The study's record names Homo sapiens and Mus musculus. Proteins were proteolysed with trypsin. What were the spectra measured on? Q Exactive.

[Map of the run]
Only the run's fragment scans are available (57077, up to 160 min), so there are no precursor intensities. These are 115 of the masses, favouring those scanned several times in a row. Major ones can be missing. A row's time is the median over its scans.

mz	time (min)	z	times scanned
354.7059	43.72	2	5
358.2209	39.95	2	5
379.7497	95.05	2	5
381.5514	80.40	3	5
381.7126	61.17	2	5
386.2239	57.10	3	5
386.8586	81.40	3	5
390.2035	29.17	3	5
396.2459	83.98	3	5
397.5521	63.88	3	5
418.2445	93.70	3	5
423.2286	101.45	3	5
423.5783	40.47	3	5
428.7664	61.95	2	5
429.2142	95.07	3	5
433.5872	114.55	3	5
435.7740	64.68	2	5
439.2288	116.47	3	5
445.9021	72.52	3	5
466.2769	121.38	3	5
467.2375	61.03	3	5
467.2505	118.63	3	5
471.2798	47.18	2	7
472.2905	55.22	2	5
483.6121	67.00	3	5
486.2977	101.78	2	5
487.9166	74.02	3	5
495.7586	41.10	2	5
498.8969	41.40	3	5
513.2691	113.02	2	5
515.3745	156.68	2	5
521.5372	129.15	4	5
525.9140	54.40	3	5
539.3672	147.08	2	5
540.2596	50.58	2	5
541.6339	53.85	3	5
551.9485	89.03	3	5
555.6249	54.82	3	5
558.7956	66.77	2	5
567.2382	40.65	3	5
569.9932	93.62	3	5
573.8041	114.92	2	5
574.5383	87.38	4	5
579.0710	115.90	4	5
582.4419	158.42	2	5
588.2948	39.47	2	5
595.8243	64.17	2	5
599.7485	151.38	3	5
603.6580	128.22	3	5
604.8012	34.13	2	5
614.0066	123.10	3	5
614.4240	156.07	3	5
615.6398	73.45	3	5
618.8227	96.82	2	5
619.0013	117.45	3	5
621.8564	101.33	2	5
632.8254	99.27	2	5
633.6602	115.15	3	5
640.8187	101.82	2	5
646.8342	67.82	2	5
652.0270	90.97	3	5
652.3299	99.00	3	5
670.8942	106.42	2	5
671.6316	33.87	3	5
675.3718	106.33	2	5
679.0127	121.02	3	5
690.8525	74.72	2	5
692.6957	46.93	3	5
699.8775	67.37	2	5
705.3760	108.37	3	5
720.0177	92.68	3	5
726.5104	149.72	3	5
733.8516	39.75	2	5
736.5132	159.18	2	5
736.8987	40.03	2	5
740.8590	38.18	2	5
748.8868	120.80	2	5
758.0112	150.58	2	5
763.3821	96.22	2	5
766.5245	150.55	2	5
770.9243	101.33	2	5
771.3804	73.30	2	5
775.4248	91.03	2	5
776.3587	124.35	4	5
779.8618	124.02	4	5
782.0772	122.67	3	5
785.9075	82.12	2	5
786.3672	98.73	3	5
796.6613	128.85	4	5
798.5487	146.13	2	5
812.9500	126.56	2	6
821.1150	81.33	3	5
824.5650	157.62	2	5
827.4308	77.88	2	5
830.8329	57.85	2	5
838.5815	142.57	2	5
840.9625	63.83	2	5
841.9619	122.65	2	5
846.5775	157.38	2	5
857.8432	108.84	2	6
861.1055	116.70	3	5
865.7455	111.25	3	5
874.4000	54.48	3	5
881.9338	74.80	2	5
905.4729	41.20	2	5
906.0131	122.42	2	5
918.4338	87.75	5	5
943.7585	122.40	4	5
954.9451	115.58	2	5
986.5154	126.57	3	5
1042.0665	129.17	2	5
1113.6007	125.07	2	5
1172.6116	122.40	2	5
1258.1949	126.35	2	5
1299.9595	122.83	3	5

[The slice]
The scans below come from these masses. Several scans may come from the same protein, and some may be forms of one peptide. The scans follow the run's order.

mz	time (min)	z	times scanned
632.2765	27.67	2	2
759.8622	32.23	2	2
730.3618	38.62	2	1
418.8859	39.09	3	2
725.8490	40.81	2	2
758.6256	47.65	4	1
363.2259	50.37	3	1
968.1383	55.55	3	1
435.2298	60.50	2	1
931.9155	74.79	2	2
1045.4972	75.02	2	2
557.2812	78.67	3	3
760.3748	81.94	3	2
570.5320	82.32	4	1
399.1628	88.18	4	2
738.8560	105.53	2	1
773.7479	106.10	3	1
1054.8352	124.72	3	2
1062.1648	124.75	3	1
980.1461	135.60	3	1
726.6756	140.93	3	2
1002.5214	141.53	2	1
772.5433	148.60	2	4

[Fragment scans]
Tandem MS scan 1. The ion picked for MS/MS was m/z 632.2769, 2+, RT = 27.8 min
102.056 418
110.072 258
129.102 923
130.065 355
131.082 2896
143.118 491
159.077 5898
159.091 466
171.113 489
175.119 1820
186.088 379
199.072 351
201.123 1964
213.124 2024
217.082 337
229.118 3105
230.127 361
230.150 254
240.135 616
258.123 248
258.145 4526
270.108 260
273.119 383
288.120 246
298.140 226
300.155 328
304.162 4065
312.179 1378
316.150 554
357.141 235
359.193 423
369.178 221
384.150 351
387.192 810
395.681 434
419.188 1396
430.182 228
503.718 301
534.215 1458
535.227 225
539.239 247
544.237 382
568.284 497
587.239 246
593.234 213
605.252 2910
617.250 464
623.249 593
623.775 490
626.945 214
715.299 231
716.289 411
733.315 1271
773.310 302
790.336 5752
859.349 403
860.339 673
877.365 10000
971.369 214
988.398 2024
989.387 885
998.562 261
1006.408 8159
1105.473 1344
Fragment annotation: 175.12 y1, 304.16 y2, 419.19 y3, 534.22 y4, 605.25 y5, 733.32 y6, 790.34 y7, 877.37 y8, 1006.41 y9, 1105.47 y10, 159.08 b2, 258.15 b3, 387.19 b4, 587.24 y5-H2O, 715.30 y6-H2O, 716.29 y6-NH3, 773.31 y7-NH3, 859.35 y8-H2O, 860.34 y8-NH3, 430.18 y8-H2O++, 988.40 y9-H2O, 989.39 y9-NH3, 544.24 y10-H2O++, 240.14 b3-H2O, 369.18 b4-H2O, 131.08 a2, 230.15 a3, 359.19 a4, 143.12 int AV-CO, 171.11 int AV, 186.09 int GQ, 199.07 int ES-H2O, 201.12 int VE-CO, 217.08 int ES, 229.12 int VE, 273.12 int SGQ, 298.14 int VES-H2O, 300.16 int AVE, 316.15 int VES, 102.06 immonium E
Top hit: SAVESGQADDER
Conf.: very high
Protein: Immunoglobulin-binding protein 1 (IGBP1, P78318) (or a close relative)

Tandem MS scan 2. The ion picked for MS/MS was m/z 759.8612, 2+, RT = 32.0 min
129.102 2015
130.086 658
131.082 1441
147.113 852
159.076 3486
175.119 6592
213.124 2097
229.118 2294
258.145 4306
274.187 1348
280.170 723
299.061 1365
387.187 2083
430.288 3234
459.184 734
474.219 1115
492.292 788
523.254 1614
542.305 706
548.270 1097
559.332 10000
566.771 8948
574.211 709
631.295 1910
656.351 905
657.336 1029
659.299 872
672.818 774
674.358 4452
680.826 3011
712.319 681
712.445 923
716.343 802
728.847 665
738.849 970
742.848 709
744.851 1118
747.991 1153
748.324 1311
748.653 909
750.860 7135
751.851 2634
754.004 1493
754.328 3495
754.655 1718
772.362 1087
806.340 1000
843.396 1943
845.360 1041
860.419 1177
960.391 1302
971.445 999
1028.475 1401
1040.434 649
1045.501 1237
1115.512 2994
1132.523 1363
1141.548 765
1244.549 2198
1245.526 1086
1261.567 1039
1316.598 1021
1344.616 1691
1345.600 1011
Against scan 1, this peptide measures about 255.17 Da heavier. Shared peaks include that scan's b2, b3, b4 and y1. Shifted by that mass: scan 1's y2 to 559.33 (y4 here), y3 to 674.36 (y5 here), y5 to 860.42 (y7 here), y7 to 1045.50 (y9 here), y9 to 1261.57 (y11 here).
Fragment annotation: 175.12 y1, 274.19 y2, 430.29 y3, 559.33 y4, 674.36 y5, 860.42 y7, 1045.50 y9, 523.25 y9++, 566.77 y10++, 1261.57 y11, 631.30 y11++, 680.83 y12++, 716.34 y13++, 159.08 b2, 258.15 b3, 387.19 b4, 474.22 b5, 659.30 b7, 845.36 b9, 960.39 b10, 1245.53 b12, 542.31 y4-NH3, 656.35 y5-H2O, 657.34 y5-NH3, 772.36 y6-NH3, 843.40 y7-NH3, 971.45 y8-NH3, 1028.48 y9-NH3, 1115.51 y10-NH3, 1244.55 y11-NH3, 712.32 b8-H2O, 131.08 a2, 750.86 prec-H2O++, 229.12 int VE
Top hit: SAVESGQADDERVR
Conf.: very high
Protein: Immunoglobulin-binding protein 1 (IGBP1, P78318) (or a close relative)

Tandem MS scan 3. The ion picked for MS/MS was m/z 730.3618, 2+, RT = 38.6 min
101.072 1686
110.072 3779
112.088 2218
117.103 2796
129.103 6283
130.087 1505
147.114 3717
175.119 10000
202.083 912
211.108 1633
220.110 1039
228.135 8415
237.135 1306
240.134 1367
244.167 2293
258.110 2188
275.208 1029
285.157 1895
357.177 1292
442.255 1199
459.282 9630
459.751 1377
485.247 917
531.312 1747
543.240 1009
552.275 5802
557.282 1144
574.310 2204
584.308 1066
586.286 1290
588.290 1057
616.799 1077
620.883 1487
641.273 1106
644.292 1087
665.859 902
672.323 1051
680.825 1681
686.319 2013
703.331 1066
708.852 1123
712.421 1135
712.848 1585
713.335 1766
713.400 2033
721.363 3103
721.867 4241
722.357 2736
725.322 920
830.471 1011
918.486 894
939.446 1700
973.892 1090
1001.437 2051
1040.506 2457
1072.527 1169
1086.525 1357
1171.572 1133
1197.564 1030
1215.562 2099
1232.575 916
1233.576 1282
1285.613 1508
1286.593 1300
Fragment annotation: 175.12 y1, 459.28 y4, 574.31 y5, 552.28 y10++, 1232.58 y11, 616.80 y11++, 680.83 y12++, 228.14 b2, 357.18 b3, 543.24 b5, 644.29 b6, 1001.44 b9, 1285.61 b12, 442.26 y4-NH3, 557.28 y5-NH3, 686.32 y6-NH3, 1086.53 y10-NH3, 1215.56 y11-NH3, 672.32 y12-NH3++, 211.11 b2-NH3, 721.36 prec-H2O++, 258.11 int QE, 101.07 immonium Q, 112.09 immonium R-NH3, 721.87 prec-H2O++ isotope, 1233.58 y11 isotope
Top hit: VQEGETIEDGARR
Conf.: very high
Protein: Oxidized purine nucleoside triphosphate hydrolase (NUDT1, P36639)

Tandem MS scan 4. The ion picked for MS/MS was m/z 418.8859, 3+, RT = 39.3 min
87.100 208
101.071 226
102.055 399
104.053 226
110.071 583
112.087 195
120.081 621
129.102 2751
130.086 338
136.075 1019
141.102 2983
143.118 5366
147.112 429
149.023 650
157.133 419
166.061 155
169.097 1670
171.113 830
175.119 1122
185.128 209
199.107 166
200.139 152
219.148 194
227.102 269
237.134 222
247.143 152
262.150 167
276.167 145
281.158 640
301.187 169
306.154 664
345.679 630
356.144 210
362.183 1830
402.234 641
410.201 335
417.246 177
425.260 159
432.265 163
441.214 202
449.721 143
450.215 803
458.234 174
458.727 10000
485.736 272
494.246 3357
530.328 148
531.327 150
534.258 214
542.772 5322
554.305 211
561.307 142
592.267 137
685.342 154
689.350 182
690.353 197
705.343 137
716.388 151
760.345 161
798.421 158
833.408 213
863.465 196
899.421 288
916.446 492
Fragment annotation: 175.12 y1, 276.17 y2, 432.27 y3, 561.31 y4, 281.16 y4++, 690.35 y5, 345.68 y5++, 410.20 y6++, 916.45 y7, 458.73 y7++, 494.25 y8++, 542.77 y9++, 362.18 y9+++, 171.11 b2, 899.42 y7-NH3, 449.72 y7-H2O++, 450.22 y7-NH3++, 485.74 y8-NH3++, 534.26 y9-NH3++, 143.12 a2, 141.10 int PA-CO, 169.10 int PA, 199.11 int PE-CO, 227.10 int PE, 356.14 int PEE, 102.06 immonium E, 112.09 immonium R-NH3
Top hit: GIPAPEEERTR
Conf.: very high
Protein: Activator of 90 kDa heat shock protein ATPase homolog 1 (AHSA1, O95433)

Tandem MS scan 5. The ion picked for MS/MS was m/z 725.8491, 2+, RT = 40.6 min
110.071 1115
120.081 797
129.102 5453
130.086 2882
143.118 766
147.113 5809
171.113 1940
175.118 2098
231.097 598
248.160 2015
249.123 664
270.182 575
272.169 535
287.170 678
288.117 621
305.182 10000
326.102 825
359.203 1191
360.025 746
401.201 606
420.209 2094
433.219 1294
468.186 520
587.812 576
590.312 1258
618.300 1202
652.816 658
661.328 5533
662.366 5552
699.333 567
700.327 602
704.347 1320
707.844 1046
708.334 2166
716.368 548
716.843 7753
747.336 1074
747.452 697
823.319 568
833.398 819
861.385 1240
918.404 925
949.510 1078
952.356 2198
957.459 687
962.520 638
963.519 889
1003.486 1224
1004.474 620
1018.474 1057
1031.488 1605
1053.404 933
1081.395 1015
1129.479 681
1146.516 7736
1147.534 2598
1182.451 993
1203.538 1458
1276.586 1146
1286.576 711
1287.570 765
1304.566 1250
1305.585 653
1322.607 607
Fragment annotation: 147.11 y1, 248.16 y2, 305.18 y3, 420.21 y4, 590.31 y6, 833.40 y8, 1018.47 y10, 661.33 y12++, 433.22 b3, 618.30 b5, 747.34 b6, 861.39 b7, 918.40 b8, 1031.49 b9, 1146.52 b10, 1203.54 b11, 129.10 y1-H2O, 130.09 y1-NH3, 287.17 y3-H2O, 652.82 y12-NH3++, 1129.48 b10-NH3, 1286.58 b12-H2O, 249.12 a2, 716.84 prec-H2O++, 143.12 int GL-CO, 171.11 int GL, 120.08 immonium F, 1287.57 b12-H2O isotope
Top hit: EFRGQENGLDGTK
Conf.: very high
Protein: Ubiquitin-associated protein 2-like (UBAP2L, Q14157)

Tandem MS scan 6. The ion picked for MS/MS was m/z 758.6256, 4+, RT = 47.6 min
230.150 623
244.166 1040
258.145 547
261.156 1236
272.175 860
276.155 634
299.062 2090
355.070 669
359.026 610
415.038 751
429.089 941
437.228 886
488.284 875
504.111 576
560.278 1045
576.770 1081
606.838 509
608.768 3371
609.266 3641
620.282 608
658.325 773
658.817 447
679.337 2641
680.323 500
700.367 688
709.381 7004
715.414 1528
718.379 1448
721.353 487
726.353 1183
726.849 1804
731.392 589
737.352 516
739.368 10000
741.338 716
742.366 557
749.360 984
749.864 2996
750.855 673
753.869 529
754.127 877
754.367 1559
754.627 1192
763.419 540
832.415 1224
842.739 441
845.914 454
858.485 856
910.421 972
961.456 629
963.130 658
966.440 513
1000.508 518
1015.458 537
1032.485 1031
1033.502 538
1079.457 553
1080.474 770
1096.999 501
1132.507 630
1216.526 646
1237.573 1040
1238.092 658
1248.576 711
Fragment annotation: 261.16 y2, 488.28 y4, 718.38 y6, 832.42 y7, 961.46 y8, 1032.49 y9, 1248.58 y11, 845.91 y15++, 910.42 y16++, 1132.51 y20++, 1237.57 y22++, 606.84 b11++, 1000.51 b18++, 700.37 y6-H2O, 1015.46 y9-NH3, 966.44 y17-NH3++, 754.13 prec-H2O++++, 754.37 prec-NH3++++
Top hit: KSLTKPLAEN(deam)EEGEKQSEAENTEQVNK
Conf.: moderate
Protein: Protein FAM114A2 (FAM114A2, Q9NRY5), if the peptide is right

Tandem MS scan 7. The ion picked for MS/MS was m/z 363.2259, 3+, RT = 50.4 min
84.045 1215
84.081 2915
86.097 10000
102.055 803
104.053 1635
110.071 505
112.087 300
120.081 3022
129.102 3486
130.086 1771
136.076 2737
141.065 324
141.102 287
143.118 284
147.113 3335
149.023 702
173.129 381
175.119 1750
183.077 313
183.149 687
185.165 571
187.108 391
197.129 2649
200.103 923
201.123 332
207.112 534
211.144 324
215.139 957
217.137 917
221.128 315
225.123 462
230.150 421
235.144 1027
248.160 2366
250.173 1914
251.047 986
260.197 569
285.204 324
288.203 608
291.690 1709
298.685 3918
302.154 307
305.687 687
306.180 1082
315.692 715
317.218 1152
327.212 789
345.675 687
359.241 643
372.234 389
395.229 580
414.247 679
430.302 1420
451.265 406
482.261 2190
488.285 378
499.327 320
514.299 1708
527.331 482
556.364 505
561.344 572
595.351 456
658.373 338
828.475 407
Fragment annotation: 147.11 y1, 260.20 y2, 317.22 y3, 430.30 y4, 561.34 y5, 285.20 b2, 414.25 b3, 527.33 b4, 658.37 b5, 828.48 b7, 129.10 y1-H2O, 130.09 y1-NH3, 302.15 int MLG, 84.05 immonium E-H2O, 84.08 immonium K-NH3, 86.10 immonium L/I, 102.06 immonium E, 104.05 immonium M, 112.09 immonium R-NH3
Top hit: RKEIMLGLK
Conf.: very high
Protein: Glutamine--fructose-6-phosphate aminotransferase [isomerizing] 1 (GFPT1, Q06210)

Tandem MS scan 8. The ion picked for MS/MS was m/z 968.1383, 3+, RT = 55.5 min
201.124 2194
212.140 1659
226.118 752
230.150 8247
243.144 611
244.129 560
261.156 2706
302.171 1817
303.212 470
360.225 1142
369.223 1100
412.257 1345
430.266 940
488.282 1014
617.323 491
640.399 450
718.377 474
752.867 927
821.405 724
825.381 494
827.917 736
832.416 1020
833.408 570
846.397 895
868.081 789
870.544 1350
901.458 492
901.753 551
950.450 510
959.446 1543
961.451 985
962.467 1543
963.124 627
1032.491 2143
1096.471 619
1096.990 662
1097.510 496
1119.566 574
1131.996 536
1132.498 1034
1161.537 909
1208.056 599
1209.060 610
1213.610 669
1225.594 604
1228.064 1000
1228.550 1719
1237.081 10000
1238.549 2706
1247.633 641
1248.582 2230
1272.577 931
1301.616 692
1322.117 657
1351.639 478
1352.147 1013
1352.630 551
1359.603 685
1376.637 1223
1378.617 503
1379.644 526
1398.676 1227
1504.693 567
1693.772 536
Fragment annotation: 261.16 y2, 360.23 y3, 488.28 y4, 617.32 y5, 718.38 y6, 832.42 y7, 961.45 y8, 1032.49 y9, 1161.54 y10, 1248.58 y11, 1376.64 y12, 752.87 y13++, 1096.47 y19++, 1132.00 y20++, 1237.08 y22++, 1351.64 y24++, 201.12 b2, 302.17 b3, 430.27 b4, 640.40 b6, 1398.68 b13, 827.92 b15++, 1208.06 b22++, 243.14 y2-H2O, 244.13 y2-NH3, 1359.60 y12-NH3, 1228.06 y22-H2O++, 1228.55 y22-NH3++, 412.26 b4-H2O, 962.47 prec-NH3+++, 212.14 int TK-H2O, 230.15 int TK, 1132.50 y20++ isotope, 1352.15 y24++ isotope
Top hit: SLTKPLAENEEGEKQSEAENTEQVNK
Conf.: very high
Protein: Protein FAM114A2 (FAM114A2, Q9NRY5)

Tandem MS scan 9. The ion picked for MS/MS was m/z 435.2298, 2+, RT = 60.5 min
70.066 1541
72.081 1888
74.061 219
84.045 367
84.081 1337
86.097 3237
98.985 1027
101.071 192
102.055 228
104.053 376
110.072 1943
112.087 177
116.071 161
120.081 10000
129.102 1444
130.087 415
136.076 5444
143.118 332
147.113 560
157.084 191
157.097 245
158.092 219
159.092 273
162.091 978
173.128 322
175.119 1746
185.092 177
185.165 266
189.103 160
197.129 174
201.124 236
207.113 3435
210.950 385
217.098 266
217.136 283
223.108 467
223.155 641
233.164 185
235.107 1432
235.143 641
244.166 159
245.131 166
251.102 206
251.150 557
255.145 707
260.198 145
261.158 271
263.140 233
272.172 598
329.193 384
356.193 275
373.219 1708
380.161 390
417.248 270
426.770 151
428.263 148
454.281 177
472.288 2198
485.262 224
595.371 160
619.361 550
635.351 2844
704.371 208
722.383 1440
Fragment annotation: 175.12 y1, 272.17 y2, 373.22 y3, 472.29 y4, 635.35 y5, 722.38 y6, 235.11 b2, 158.09 y1-NH3, 255.15 y2-NH3, 356.19 y3-NH3, 454.28 y4-H2O, 704.37 y6-H2O, 217.10 b2-H2O, 380.16 b3-H2O, 207.11 a2, 173.13 int VT-CO, 201.12 int VT, 223.11 int SY-CO, 235.14 int YV-CO, 251.10 int SY, 263.14 int YV, 70.07 immonium P, 72.08 immonium V, 74.06 immonium T, 112.09 immonium R-NH3, 120.08 immonium F, 136.08 immonium Y
Top hit: FSYVTPR
Conf.: very high
Protein: Ubiquitin carboxyl-terminal hydrolase 15 (USP15, Q9Y4E8)

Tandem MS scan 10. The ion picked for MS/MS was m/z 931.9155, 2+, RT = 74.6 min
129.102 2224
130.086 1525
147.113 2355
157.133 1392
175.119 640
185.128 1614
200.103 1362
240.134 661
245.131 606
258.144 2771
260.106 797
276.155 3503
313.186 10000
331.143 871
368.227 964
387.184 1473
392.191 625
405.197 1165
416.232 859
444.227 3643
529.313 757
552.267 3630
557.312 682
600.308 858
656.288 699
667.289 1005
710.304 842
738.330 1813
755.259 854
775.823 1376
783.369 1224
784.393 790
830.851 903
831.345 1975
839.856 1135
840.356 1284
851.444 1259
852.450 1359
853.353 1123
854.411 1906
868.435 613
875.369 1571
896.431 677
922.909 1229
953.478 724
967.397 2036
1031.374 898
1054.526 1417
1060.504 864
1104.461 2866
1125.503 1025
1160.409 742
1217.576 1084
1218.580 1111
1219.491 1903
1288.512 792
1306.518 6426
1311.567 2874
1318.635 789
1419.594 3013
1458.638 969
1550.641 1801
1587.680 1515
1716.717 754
Fragment annotation: 147.11 y1, 276.16 y2, 405.20 y3, 552.27 y4, 667.29 y5, 738.33 y6, 853.35 y7, 967.40 y8, 1104.46 y9, 1219.49 y10, 1306.52 y11, 1419.59 y12, 710.30 y12++, 1550.64 y13, 775.82 y13++, 839.86 y14++, 875.37 y15++, 185.13 b2, 313.19 b3, 444.23 b4, 557.31 b5, 896.43 b8, 1125.50 b10, 1311.57 b12, 656.29 b12++, 1458.64 b13, 1587.68 b14, 1716.72 b15, 129.10 y1-H2O, 130.09 y1-NH3, 258.14 y2-H2O, 387.18 y3-H2O, 1288.51 y11-H2O, 830.85 y14-H2O++, 831.35 y14-NH3++, 157.13 a2, 416.23 a4, 529.31 a5, 868.44 a8, 922.91 prec-H2O++, 200.10 int AQ, 245.13 int MI, 260.11 int QM, 331.14 int AQM, 840.36 y14++ isotope
Top hit: LAQMISDHNDADFEEK
Conf.: very high
Protein: Ubiquitin-associated protein 2-like (UBAP2L, Q14157)

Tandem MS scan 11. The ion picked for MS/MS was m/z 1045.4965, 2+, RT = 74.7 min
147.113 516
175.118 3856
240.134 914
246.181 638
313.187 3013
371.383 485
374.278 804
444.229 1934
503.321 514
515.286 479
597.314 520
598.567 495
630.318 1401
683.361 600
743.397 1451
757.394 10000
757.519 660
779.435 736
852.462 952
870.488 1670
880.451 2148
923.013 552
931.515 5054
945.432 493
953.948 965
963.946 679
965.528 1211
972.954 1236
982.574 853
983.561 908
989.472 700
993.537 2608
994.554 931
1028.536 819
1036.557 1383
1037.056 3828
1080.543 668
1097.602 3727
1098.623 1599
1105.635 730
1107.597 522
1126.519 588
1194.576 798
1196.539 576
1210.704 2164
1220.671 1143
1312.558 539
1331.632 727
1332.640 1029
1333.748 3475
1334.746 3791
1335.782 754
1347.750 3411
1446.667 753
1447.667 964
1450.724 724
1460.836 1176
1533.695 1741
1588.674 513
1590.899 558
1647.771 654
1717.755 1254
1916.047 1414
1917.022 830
Compared with scan 10, this peptide measures about 227.16 Da heavier. Recurring here: scan 10's b3, b4 and y1. Moved by the same mass: that scan's y2 to 503.32 (y4 here), y4 to 779.44 (y6 here), y8 to 1194.58 (y10 here), y9 to 1331.63 (y11 here), y10 to 1446.67 (y12 here).
Fragment annotation: 147.11 y1, 246.18 y2, 374.28 y3, 503.32 y4, 779.44 y6, 1194.58 y10, 1331.63 y11, 1446.67 y12, 1533.70 y13, 313.19 b3, 444.23 b4, 1196.54 b11, 963.95 b17-NH3++, 1332.64 y11 isotope, 1447.67 y12 isotope
Top hit: LAQMISDHNDADFEEKVK
Conf.: high
Protein: Ubiquitin-associated protein 2-like (UBAP2L, Q14157)
Looks chimeric with: LDSGKELHINLIPNKQDR (2+), giving 175.12 y1, 743.40 b7, 757.39 y6, 870.49 y7, 880.45 b8, 983.56 y8, 993.54 b9, 1220.67 b11, 1333.75 b12, 1347.75 y11, 1460.84 y12

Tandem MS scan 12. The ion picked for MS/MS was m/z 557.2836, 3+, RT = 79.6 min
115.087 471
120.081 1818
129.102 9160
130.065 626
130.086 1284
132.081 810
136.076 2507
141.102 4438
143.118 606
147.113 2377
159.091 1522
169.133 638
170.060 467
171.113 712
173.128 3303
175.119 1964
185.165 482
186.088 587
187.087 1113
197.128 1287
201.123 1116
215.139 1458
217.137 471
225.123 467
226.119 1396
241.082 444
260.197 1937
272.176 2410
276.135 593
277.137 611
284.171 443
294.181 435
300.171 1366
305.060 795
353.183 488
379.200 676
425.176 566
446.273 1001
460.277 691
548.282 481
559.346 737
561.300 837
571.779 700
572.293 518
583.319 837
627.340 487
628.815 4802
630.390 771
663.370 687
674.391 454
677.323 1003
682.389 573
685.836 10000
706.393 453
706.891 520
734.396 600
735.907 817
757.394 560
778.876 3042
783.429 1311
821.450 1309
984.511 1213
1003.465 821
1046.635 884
Fragment annotation: 175.12 y1, 446.27 y4, 561.30 y5, 1003.47 y9, 628.82 y11++, 685.84 y12++, 778.88 y13++, 300.17 b2, 571.78 y10-NH3++, 677.32 y12-NH3++, 272.18 a2, 159.09 immonium W
Top hit: LWNPRPESEDLTGR
Conf.: high
Protein: WD and tetratricopeptide repeats protein 1 (WDTC1, Q8N5D0)

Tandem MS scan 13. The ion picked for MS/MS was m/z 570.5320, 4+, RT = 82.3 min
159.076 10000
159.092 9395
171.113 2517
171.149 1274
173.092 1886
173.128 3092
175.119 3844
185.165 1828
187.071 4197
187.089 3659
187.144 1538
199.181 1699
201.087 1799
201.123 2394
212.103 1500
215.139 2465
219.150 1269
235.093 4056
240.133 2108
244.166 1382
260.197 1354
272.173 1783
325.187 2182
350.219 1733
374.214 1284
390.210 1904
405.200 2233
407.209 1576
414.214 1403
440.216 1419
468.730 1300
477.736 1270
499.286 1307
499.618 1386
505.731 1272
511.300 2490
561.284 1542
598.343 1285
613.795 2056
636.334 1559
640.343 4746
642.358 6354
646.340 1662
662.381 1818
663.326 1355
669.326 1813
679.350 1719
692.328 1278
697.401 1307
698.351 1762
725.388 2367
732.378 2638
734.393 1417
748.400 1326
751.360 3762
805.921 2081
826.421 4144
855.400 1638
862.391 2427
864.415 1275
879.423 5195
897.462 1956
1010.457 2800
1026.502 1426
Fragment annotation: 260.20 y2, 511.30 y4, 640.34 y5, 826.42 y6, 897.46 y7, 1026.50 y8, 613.80 y10++, 663.33 y11++, 698.35 y18+++, 187.07 b2, 855.40 b8, 477.74 b9++, 1010.46 b18++, 405.20 y6-NH3++, 468.73 b9-H2O++, 159.08 a2, 159.09 immonium W
Top hit: DADGRPDKVVAEEAWENHLK
Conf.: very high
Protein: Ubiquitin carboxyl-terminal hydrolase 15 (USP15, Q9Y4E8)

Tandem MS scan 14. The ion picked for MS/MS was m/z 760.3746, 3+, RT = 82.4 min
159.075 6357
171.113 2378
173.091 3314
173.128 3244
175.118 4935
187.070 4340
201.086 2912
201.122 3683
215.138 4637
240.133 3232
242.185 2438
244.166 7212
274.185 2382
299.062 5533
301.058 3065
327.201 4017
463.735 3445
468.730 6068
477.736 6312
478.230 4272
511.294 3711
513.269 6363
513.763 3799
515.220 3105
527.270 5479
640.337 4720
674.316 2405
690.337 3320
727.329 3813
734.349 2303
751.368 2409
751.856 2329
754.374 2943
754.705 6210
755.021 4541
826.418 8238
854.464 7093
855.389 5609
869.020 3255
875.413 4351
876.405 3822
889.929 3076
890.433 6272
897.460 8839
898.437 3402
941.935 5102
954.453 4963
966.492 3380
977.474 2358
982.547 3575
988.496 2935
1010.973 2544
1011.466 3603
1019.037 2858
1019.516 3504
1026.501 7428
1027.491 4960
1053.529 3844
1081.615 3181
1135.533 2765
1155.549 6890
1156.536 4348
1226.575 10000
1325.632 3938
The same neutral mass as scan 13, in a different charge state and at about the same time. Shared peaks include scan 13's b2, b8, b9++, y4, y5, y6, y7 and y8.
Fragment annotation: 511.29 y4, 640.34 y5, 826.42 y6, 897.46 y7, 1026.50 y8, 513.76 y8++, 1155.55 y9, 1226.58 y10, 1325.63 y11, 187.07 b2, 515.22 b5, 855.39 b8, 954.45 b9, 477.74 b9++, 1053.53 b10, 527.27 b10++, 941.94 b17++, 242.19 y2-H2O, 468.73 b9-H2O++, 876.41 b16-NH3++, 159.08 a2, 754.37 prec-H2O+++, 754.71 prec-NH3+++, 171.11 int VA, 173.09 int AE-CO, 201.09 int AE
Top hit: DADGRPDKVVAEEAWENHLK
Conf.: very high
Protein: Ubiquitin carboxyl-terminal hydrolase 15 (USP15, Q9Y4E8)

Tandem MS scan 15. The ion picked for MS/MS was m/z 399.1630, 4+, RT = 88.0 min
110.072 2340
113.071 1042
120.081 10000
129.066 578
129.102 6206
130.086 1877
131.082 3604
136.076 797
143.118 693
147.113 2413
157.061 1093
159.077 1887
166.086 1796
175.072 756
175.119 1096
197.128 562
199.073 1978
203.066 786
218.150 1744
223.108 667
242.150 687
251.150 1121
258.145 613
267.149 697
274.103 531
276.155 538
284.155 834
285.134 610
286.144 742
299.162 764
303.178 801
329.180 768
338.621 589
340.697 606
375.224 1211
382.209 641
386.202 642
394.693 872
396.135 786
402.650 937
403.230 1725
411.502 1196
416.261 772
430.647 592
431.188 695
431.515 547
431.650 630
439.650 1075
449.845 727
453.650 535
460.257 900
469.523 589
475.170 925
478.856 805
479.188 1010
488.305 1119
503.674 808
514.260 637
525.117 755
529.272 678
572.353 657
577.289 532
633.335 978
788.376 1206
Fragment annotation: no ion series assigned
Top hit: none found

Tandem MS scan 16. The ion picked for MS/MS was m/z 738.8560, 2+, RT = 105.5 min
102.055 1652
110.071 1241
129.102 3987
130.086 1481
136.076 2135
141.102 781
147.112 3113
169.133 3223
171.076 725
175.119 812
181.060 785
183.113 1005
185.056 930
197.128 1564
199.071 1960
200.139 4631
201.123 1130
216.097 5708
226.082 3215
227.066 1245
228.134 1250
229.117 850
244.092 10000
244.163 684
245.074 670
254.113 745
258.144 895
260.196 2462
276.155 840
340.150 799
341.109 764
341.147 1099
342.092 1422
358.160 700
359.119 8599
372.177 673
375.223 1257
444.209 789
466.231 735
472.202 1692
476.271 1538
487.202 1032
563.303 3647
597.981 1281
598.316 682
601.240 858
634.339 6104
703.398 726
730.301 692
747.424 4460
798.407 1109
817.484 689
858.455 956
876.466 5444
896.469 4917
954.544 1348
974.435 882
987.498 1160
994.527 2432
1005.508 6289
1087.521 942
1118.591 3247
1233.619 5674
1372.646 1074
Fragment annotation: 147.11 y1, 260.20 y2, 375.22 y3, 476.27 y4, 563.30 y5, 634.34 y6, 747.42 y7, 876.47 y8, 1005.51 y9, 1118.59 y10, 1233.62 y11, 244.09 b2, 359.12 b3, 472.20 b4, 601.24 b5, 129.10 y1-H2O, 130.09 y1-NH3, 858.46 y8-H2O, 987.50 y9-H2O, 226.08 b2-H2O, 227.07 b2-NH3, 341.11 b3-H2O, 342.09 b3-NH3, 216.10 a2, 444.21 a4, 201.12 int DL-CO, 229.12 int DL, 245.07 int ED, 340.15 int EDL-H2O, 358.16 int EDL, 372.18 int LEE, 487.20 int EDLE, 102.06 immonium E
Top hit: NEDLEEIASTDLK
Conf.: very high
Protein: Immunoglobulin-binding protein 1 (IGBP1, P78318)

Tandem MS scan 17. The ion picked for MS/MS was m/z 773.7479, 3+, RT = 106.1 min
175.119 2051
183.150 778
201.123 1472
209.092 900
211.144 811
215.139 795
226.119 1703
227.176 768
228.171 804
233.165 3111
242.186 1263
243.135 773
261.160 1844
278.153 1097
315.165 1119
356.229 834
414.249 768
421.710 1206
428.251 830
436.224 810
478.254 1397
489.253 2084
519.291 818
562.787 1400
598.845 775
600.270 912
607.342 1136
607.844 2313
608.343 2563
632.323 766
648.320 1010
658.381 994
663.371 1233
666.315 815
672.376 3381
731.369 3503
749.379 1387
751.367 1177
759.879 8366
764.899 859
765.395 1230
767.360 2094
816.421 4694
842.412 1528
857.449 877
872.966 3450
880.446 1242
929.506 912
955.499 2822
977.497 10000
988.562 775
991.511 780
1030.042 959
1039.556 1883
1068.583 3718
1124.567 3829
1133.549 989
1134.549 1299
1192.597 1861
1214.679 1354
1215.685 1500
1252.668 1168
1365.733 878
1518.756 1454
Fragment annotation: 175.12 y1, 519.29 y5, 749.38 y7, 991.51 y9, 1192.60 y11, 632.32 y12++, 731.37 y14++, 1518.76 y15, 759.88 y15++, 816.42 y16++, 872.97 y17++, 1030.04 y20++, 261.16 b2, 1214.68 b12, 751.37 y15-NH3++, 233.17 a2, 315.17 int NSL, 428.25 int NSLL, 1215.69 b12 isotope
Top hit: LFNSLLLGPTASNNKTEGSSLR
Conf.: very high
Protein: Lysine-specific demethylase 3B (KDM3B, Q7LBC6)

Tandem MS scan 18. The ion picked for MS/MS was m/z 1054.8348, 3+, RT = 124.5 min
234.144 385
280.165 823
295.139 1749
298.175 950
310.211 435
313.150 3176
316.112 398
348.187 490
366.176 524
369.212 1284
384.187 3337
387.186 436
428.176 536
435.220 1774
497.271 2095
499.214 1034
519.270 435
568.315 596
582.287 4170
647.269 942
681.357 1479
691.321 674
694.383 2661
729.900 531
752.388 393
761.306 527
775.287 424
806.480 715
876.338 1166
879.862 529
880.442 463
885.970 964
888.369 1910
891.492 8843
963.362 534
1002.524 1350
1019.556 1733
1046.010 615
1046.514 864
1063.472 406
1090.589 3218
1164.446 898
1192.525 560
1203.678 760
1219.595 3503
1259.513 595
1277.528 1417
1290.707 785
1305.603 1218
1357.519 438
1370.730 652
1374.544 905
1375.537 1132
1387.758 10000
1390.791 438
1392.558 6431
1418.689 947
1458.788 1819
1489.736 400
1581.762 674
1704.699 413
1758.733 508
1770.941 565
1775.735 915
Fragment annotation: 234.14 y2, 348.19 y3, 435.22 y4, 582.29 y5, 681.36 y6, 891.49 y8, 1019.56 y9, 1090.59 y10, 1203.68 y11, 1290.71 y12, 1387.76 y13, 694.38 y13++, 1458.79 y14, 729.90 y14++, 1770.94 y17, 885.97 y17++, 387.19 b4, 647.27 b6, 761.31 b7, 876.34 b8, 963.36 b9, 1164.45 b11, 1277.53 b12, 1392.56 b13, 1704.70 b16, 1775.74 b17, 1002.52 y9-NH3, 1370.73 y13-NH3, 1259.51 b12-H2O, 1374.54 b13-H2O, 1375.54 b13-NH3, 280.17 int PSL-H2O, 295.14 int PSQ-H2O, 298.18 int PSL, 310.21 int PLV, 313.15 int PSQ, 369.21 int APSL, 384.19 int PSQA, 428.18 int DPSQ, 497.27 int PSLAQ
Top hit: TPSTMENDSSNLDPSQAPSLAQPLVFSNSK
Conf.: very high
Protein: Ubiquitin-associated protein 2-like (UBAP2L, Q14157)

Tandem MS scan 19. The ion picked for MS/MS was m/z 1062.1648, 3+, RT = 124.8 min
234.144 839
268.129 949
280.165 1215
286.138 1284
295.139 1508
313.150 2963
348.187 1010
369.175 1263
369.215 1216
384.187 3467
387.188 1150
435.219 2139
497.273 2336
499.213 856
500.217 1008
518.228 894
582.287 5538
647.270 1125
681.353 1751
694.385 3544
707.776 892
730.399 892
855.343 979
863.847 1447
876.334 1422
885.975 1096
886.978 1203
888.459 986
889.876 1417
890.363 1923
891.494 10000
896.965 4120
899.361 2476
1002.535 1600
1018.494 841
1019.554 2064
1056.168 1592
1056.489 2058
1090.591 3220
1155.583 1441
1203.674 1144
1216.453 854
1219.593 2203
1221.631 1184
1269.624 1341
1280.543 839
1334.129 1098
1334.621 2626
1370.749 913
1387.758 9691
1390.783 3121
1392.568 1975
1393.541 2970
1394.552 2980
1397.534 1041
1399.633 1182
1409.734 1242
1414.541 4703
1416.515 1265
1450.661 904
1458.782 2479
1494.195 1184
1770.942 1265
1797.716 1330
Compared with scan 18, this peptide measures about 21.99 Da heavier. Shared peaks include scan 18's y9, y10, y11, y13, y13++, y14, y17 and y17++. Shifted by that mass: that scan's b13 to 1414.54, b17 to 1797.72.
Fragment annotation: 234.14 y2, 348.19 y3, 435.22 y4, 582.29 y5, 681.35 y6, 891.49 y8, 1019.55 y9, 1090.59 y10, 1203.67 y11, 1387.76 y13, 694.39 y13++, 1458.78 y14, 1770.94 y17, 885.98 y17++, 1269.62 y24++, 1334.13 y25++, 1399.63 y26++, 286.14 b3, 387.19 b4, 518.23 b5, 647.27 b6, 876.33 b8, 1414.54 b13, 1797.72 b17, 1002.54 y9-NH3, 1370.75 y13-NH3, 268.13 b3-H2O, 369.18 b4-H2O, 500.22 b5-H2O, 1056.17 prec-H2O+++, 1056.49 prec-NH3+++, 295.14 int PSQ-H2O, 313.15 int PSQ, 369.22 int APSL, 384.19 int PSQA, 497.27 int PSLAQ, 1334.62 y25++ isotope
Top hit: TPSTMENDSSNLDPSQAPSLAQPLVFSNSK with a sodium ion in place of a proton (+21.982 Da) (unlocalised)
Conf.: high
Protein: Ubiquitin-associated protein 2-like (UBAP2L, Q14157)

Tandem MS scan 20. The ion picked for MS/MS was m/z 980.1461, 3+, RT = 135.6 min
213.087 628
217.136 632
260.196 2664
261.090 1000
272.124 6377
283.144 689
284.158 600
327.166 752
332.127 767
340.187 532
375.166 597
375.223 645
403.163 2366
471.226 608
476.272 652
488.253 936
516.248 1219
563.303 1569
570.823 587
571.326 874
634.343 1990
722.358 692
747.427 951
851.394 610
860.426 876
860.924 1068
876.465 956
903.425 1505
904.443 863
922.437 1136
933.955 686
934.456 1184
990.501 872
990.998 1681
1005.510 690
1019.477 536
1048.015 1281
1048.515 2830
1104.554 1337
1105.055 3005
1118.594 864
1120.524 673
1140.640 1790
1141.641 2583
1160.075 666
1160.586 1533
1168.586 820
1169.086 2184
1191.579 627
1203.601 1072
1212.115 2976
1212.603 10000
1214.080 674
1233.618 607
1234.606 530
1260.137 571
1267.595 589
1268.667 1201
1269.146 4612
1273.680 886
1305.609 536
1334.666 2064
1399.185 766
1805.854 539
Compared with scan 16, the neutral mass is about 1461.72 Da heavier. Shared peaks include that scan's y4, y5, y6, y7, y8, y9, y10 and y11.
Fragment annotation: 260.20 y2, 375.22 y3, 476.27 y4, 563.30 y5, 634.34 y6, 747.43 y7, 876.47 y8, 1005.51 y9, 1118.59 y10, 1233.62 y11, 860.43 y15++, 933.96 y16++, 990.50 y17++, 1048.02 y18++, 1104.55 y19++, 1168.59 y20++, 1212.12 y21++, 272.12 b3, 403.16 b4, 516.25 b5, 1160.08 y20-NH3++, 1203.60 y21-NH3++, 1260.14 y22-NH3++, 375.17 a4, 488.25 a5, 332.13 int AEM, 860.92 y15++ isotope, 934.46 y16++ isotope, 991.00 y17++ isotope, 1048.52 y18++ isotope, 1105.06 y19++ isotope, 1160.59 y20-NH3++ isotope, 1169.09 y20++ isotope
Top hit: AAEMLSQLDLFSRNEDLEEIASTDLK
Conf.: very high
Protein: Immunoglobulin-binding protein 1 (IGBP1, P78318)

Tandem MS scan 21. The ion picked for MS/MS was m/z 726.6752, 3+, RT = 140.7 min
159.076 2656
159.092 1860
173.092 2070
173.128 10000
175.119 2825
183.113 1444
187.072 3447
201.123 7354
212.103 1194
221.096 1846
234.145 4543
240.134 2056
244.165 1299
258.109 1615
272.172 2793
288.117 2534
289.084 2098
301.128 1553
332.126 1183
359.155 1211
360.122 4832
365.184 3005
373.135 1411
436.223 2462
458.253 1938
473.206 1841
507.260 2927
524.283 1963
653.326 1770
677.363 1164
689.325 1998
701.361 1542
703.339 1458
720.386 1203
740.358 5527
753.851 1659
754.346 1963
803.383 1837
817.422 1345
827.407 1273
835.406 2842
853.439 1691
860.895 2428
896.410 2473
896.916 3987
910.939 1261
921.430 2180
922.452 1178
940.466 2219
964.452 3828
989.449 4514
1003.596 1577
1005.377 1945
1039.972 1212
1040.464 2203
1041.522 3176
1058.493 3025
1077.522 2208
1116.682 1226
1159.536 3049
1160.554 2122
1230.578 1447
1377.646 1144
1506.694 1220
Fragment annotation: 234.15 y2, 365.18 y3, 436.22 y4, 507.26 y5, 677.36 y7, 921.43 y9, 1058.49 y10, 1159.54 y11, 1230.58 y12, 1377.65 y13, 689.33 y13++, 1506.69 y14, 753.85 y14++, 803.38 y15++, 860.90 y16++, 896.41 y17++, 989.45 y19++, 1039.97 y20++, 201.12 b2, 183.11 b2-H2O, 240.13 b3-H2O, 173.13 a2, 159.08 int TG, 173.09 int AT, 187.07 int GE, 258.11 int GEA, 288.12 int TGE, 359.16 int TGEA, 373.14 int GEAD, 754.35 y14++ isotope, 896.92 y17++ isotope
Top hit: VTGEADVEFATHEDAVAAMSK
Conf.: very high
Protein: Heterogeneous nuclear ribonucleoprotein H (HNRNPH1, P31943)

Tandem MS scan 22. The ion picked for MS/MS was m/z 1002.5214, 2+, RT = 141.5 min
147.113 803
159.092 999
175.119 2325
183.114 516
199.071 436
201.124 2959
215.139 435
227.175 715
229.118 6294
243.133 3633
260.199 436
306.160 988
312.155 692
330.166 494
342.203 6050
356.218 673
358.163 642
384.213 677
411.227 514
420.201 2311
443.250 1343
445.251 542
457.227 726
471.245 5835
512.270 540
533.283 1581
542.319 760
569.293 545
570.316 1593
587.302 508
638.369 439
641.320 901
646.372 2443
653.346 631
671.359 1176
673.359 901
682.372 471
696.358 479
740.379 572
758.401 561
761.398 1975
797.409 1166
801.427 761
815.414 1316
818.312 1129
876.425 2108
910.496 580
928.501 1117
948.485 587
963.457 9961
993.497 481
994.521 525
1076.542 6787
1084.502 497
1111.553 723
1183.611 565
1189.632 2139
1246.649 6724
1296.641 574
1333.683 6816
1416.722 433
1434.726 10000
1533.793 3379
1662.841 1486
Fragment annotation: 175.12 y1, 306.16 y2, 420.20 y3, 533.28 y4, 646.37 y5, 761.40 y6, 876.43 y7, 963.46 y8, 1076.54 y9, 1189.63 y10, 1246.65 y11, 1333.68 y12, 1434.73 y13, 1533.79 y14, 1662.84 y15, 229.12 b2, 342.20 b3, 471.25 b4, 570.32 b5, 671.36 b6, 758.40 b7, 815.41 b8, 928.50 b9, 1416.72 y13-H2O, 653.35 b6-H2O, 740.38 b7-H2O, 797.41 b8-H2O, 910.50 b9-H2O, 201.12 a2, 443.25 a4, 542.32 a5, 215.14 int LE-CO, 227.18 int LL, 243.13 int LE, 312.16 int EVT-H2O, 330.17 int EVT, 356.22 int LLE, 457.23 int DDII
Top hit: DLLEVTSGLISDDIINMR
Conf.: very high
Protein: Nuclear factor NF-kappa-B p105 subunit (NFKB1, P19838)

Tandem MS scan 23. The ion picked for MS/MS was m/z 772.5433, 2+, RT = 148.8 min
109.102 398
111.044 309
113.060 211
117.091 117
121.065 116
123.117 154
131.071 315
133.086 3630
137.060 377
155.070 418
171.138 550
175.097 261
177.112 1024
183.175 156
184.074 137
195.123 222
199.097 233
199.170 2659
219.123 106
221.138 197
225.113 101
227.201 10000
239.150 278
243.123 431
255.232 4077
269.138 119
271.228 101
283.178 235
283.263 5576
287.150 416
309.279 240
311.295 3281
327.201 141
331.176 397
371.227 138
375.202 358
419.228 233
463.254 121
Fragment annotation: no ion series assigned
Top hit: no reliable match

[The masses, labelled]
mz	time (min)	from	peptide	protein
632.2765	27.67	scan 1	SAVESGQADDER	IGBP1 (or a close relative)
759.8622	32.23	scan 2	SAVESGQADDERVR	IGBP1 (or a close relative)
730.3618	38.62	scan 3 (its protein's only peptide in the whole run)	VQEGETIEDGARR	NUDT1 (rests on one peptide)
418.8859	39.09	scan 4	GIPAPEEERTR	AHSA1
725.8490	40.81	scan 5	EFRGQENGLDGTK	UBAP2L
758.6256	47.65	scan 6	KSLTKPLAEN(deam)EEGEKQSEAENTEQVNK (uncertain)	FAM114A2, if the peptide is right
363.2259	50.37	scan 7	RKEIMLGLK	GFPT1
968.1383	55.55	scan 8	SLTKPLAENEEGEKQSEAENTEQVNK	FAM114A2
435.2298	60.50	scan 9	FSYVTPR	USP15
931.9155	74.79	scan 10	LAQMISDHNDADFEEK	UBAP2L
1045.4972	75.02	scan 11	LAQMISDHNDADFEEKVK	UBAP2L
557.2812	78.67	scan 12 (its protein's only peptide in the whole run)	LWNPRPESEDLTGR	WDTC1 (rests on one peptide)
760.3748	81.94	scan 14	DADGRPDKVVAEEAWENHLK	USP15
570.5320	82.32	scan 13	DADGRPDKVVAEEAWENHLK	USP15
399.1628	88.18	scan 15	unknown	-
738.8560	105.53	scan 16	NEDLEEIASTDLK	IGBP1
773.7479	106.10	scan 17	LFNSLLLGPTASNNKTEGSSLR	KDM3B
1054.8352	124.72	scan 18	TPSTMENDSSNLDPSQAPSLAQPLVFSNSK	UBAP2L
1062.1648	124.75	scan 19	TPSTMENDSSNLDPSQAPSLAQPLVFSNSK, carrying a sodium ion in place of a proton (+21.982 Da) at an undetermined site	UBAP2L
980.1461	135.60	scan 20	AAEMLSQLDLFSRNEDLEEIASTDLK	IGBP1
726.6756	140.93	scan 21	VTGEADVEFATHEDAVAAMSK	HNRNPH1
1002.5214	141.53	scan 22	DLLEVTSGLISDDIINMR	NFKB1
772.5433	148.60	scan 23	unknown	-

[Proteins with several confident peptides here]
- Scans 1, 2, 16 and 20: 4 peptides of Immunoglobulin-binding protein 1 (IGBP1, P78318). These scans cover residues 52-77 and 177-190 of its 339 residues. 2 of the peptides could also come from a close relative.
- Scans 5, 10, 11, 18 and 19: 4 peptides of Ubiquitin-associated protein 2-like (UBAP2L, Q14157). These scans cover residues 38-55, 149-161 and 291-320 of its 1087 residues.
- Scans 9, 13 and 14: 2 peptides of Ubiquitin carboxyl-terminal hydrolase 15 (USP15, Q9Y4E8). These scans cover residues 354-360 and 409-428 of its 981 residues.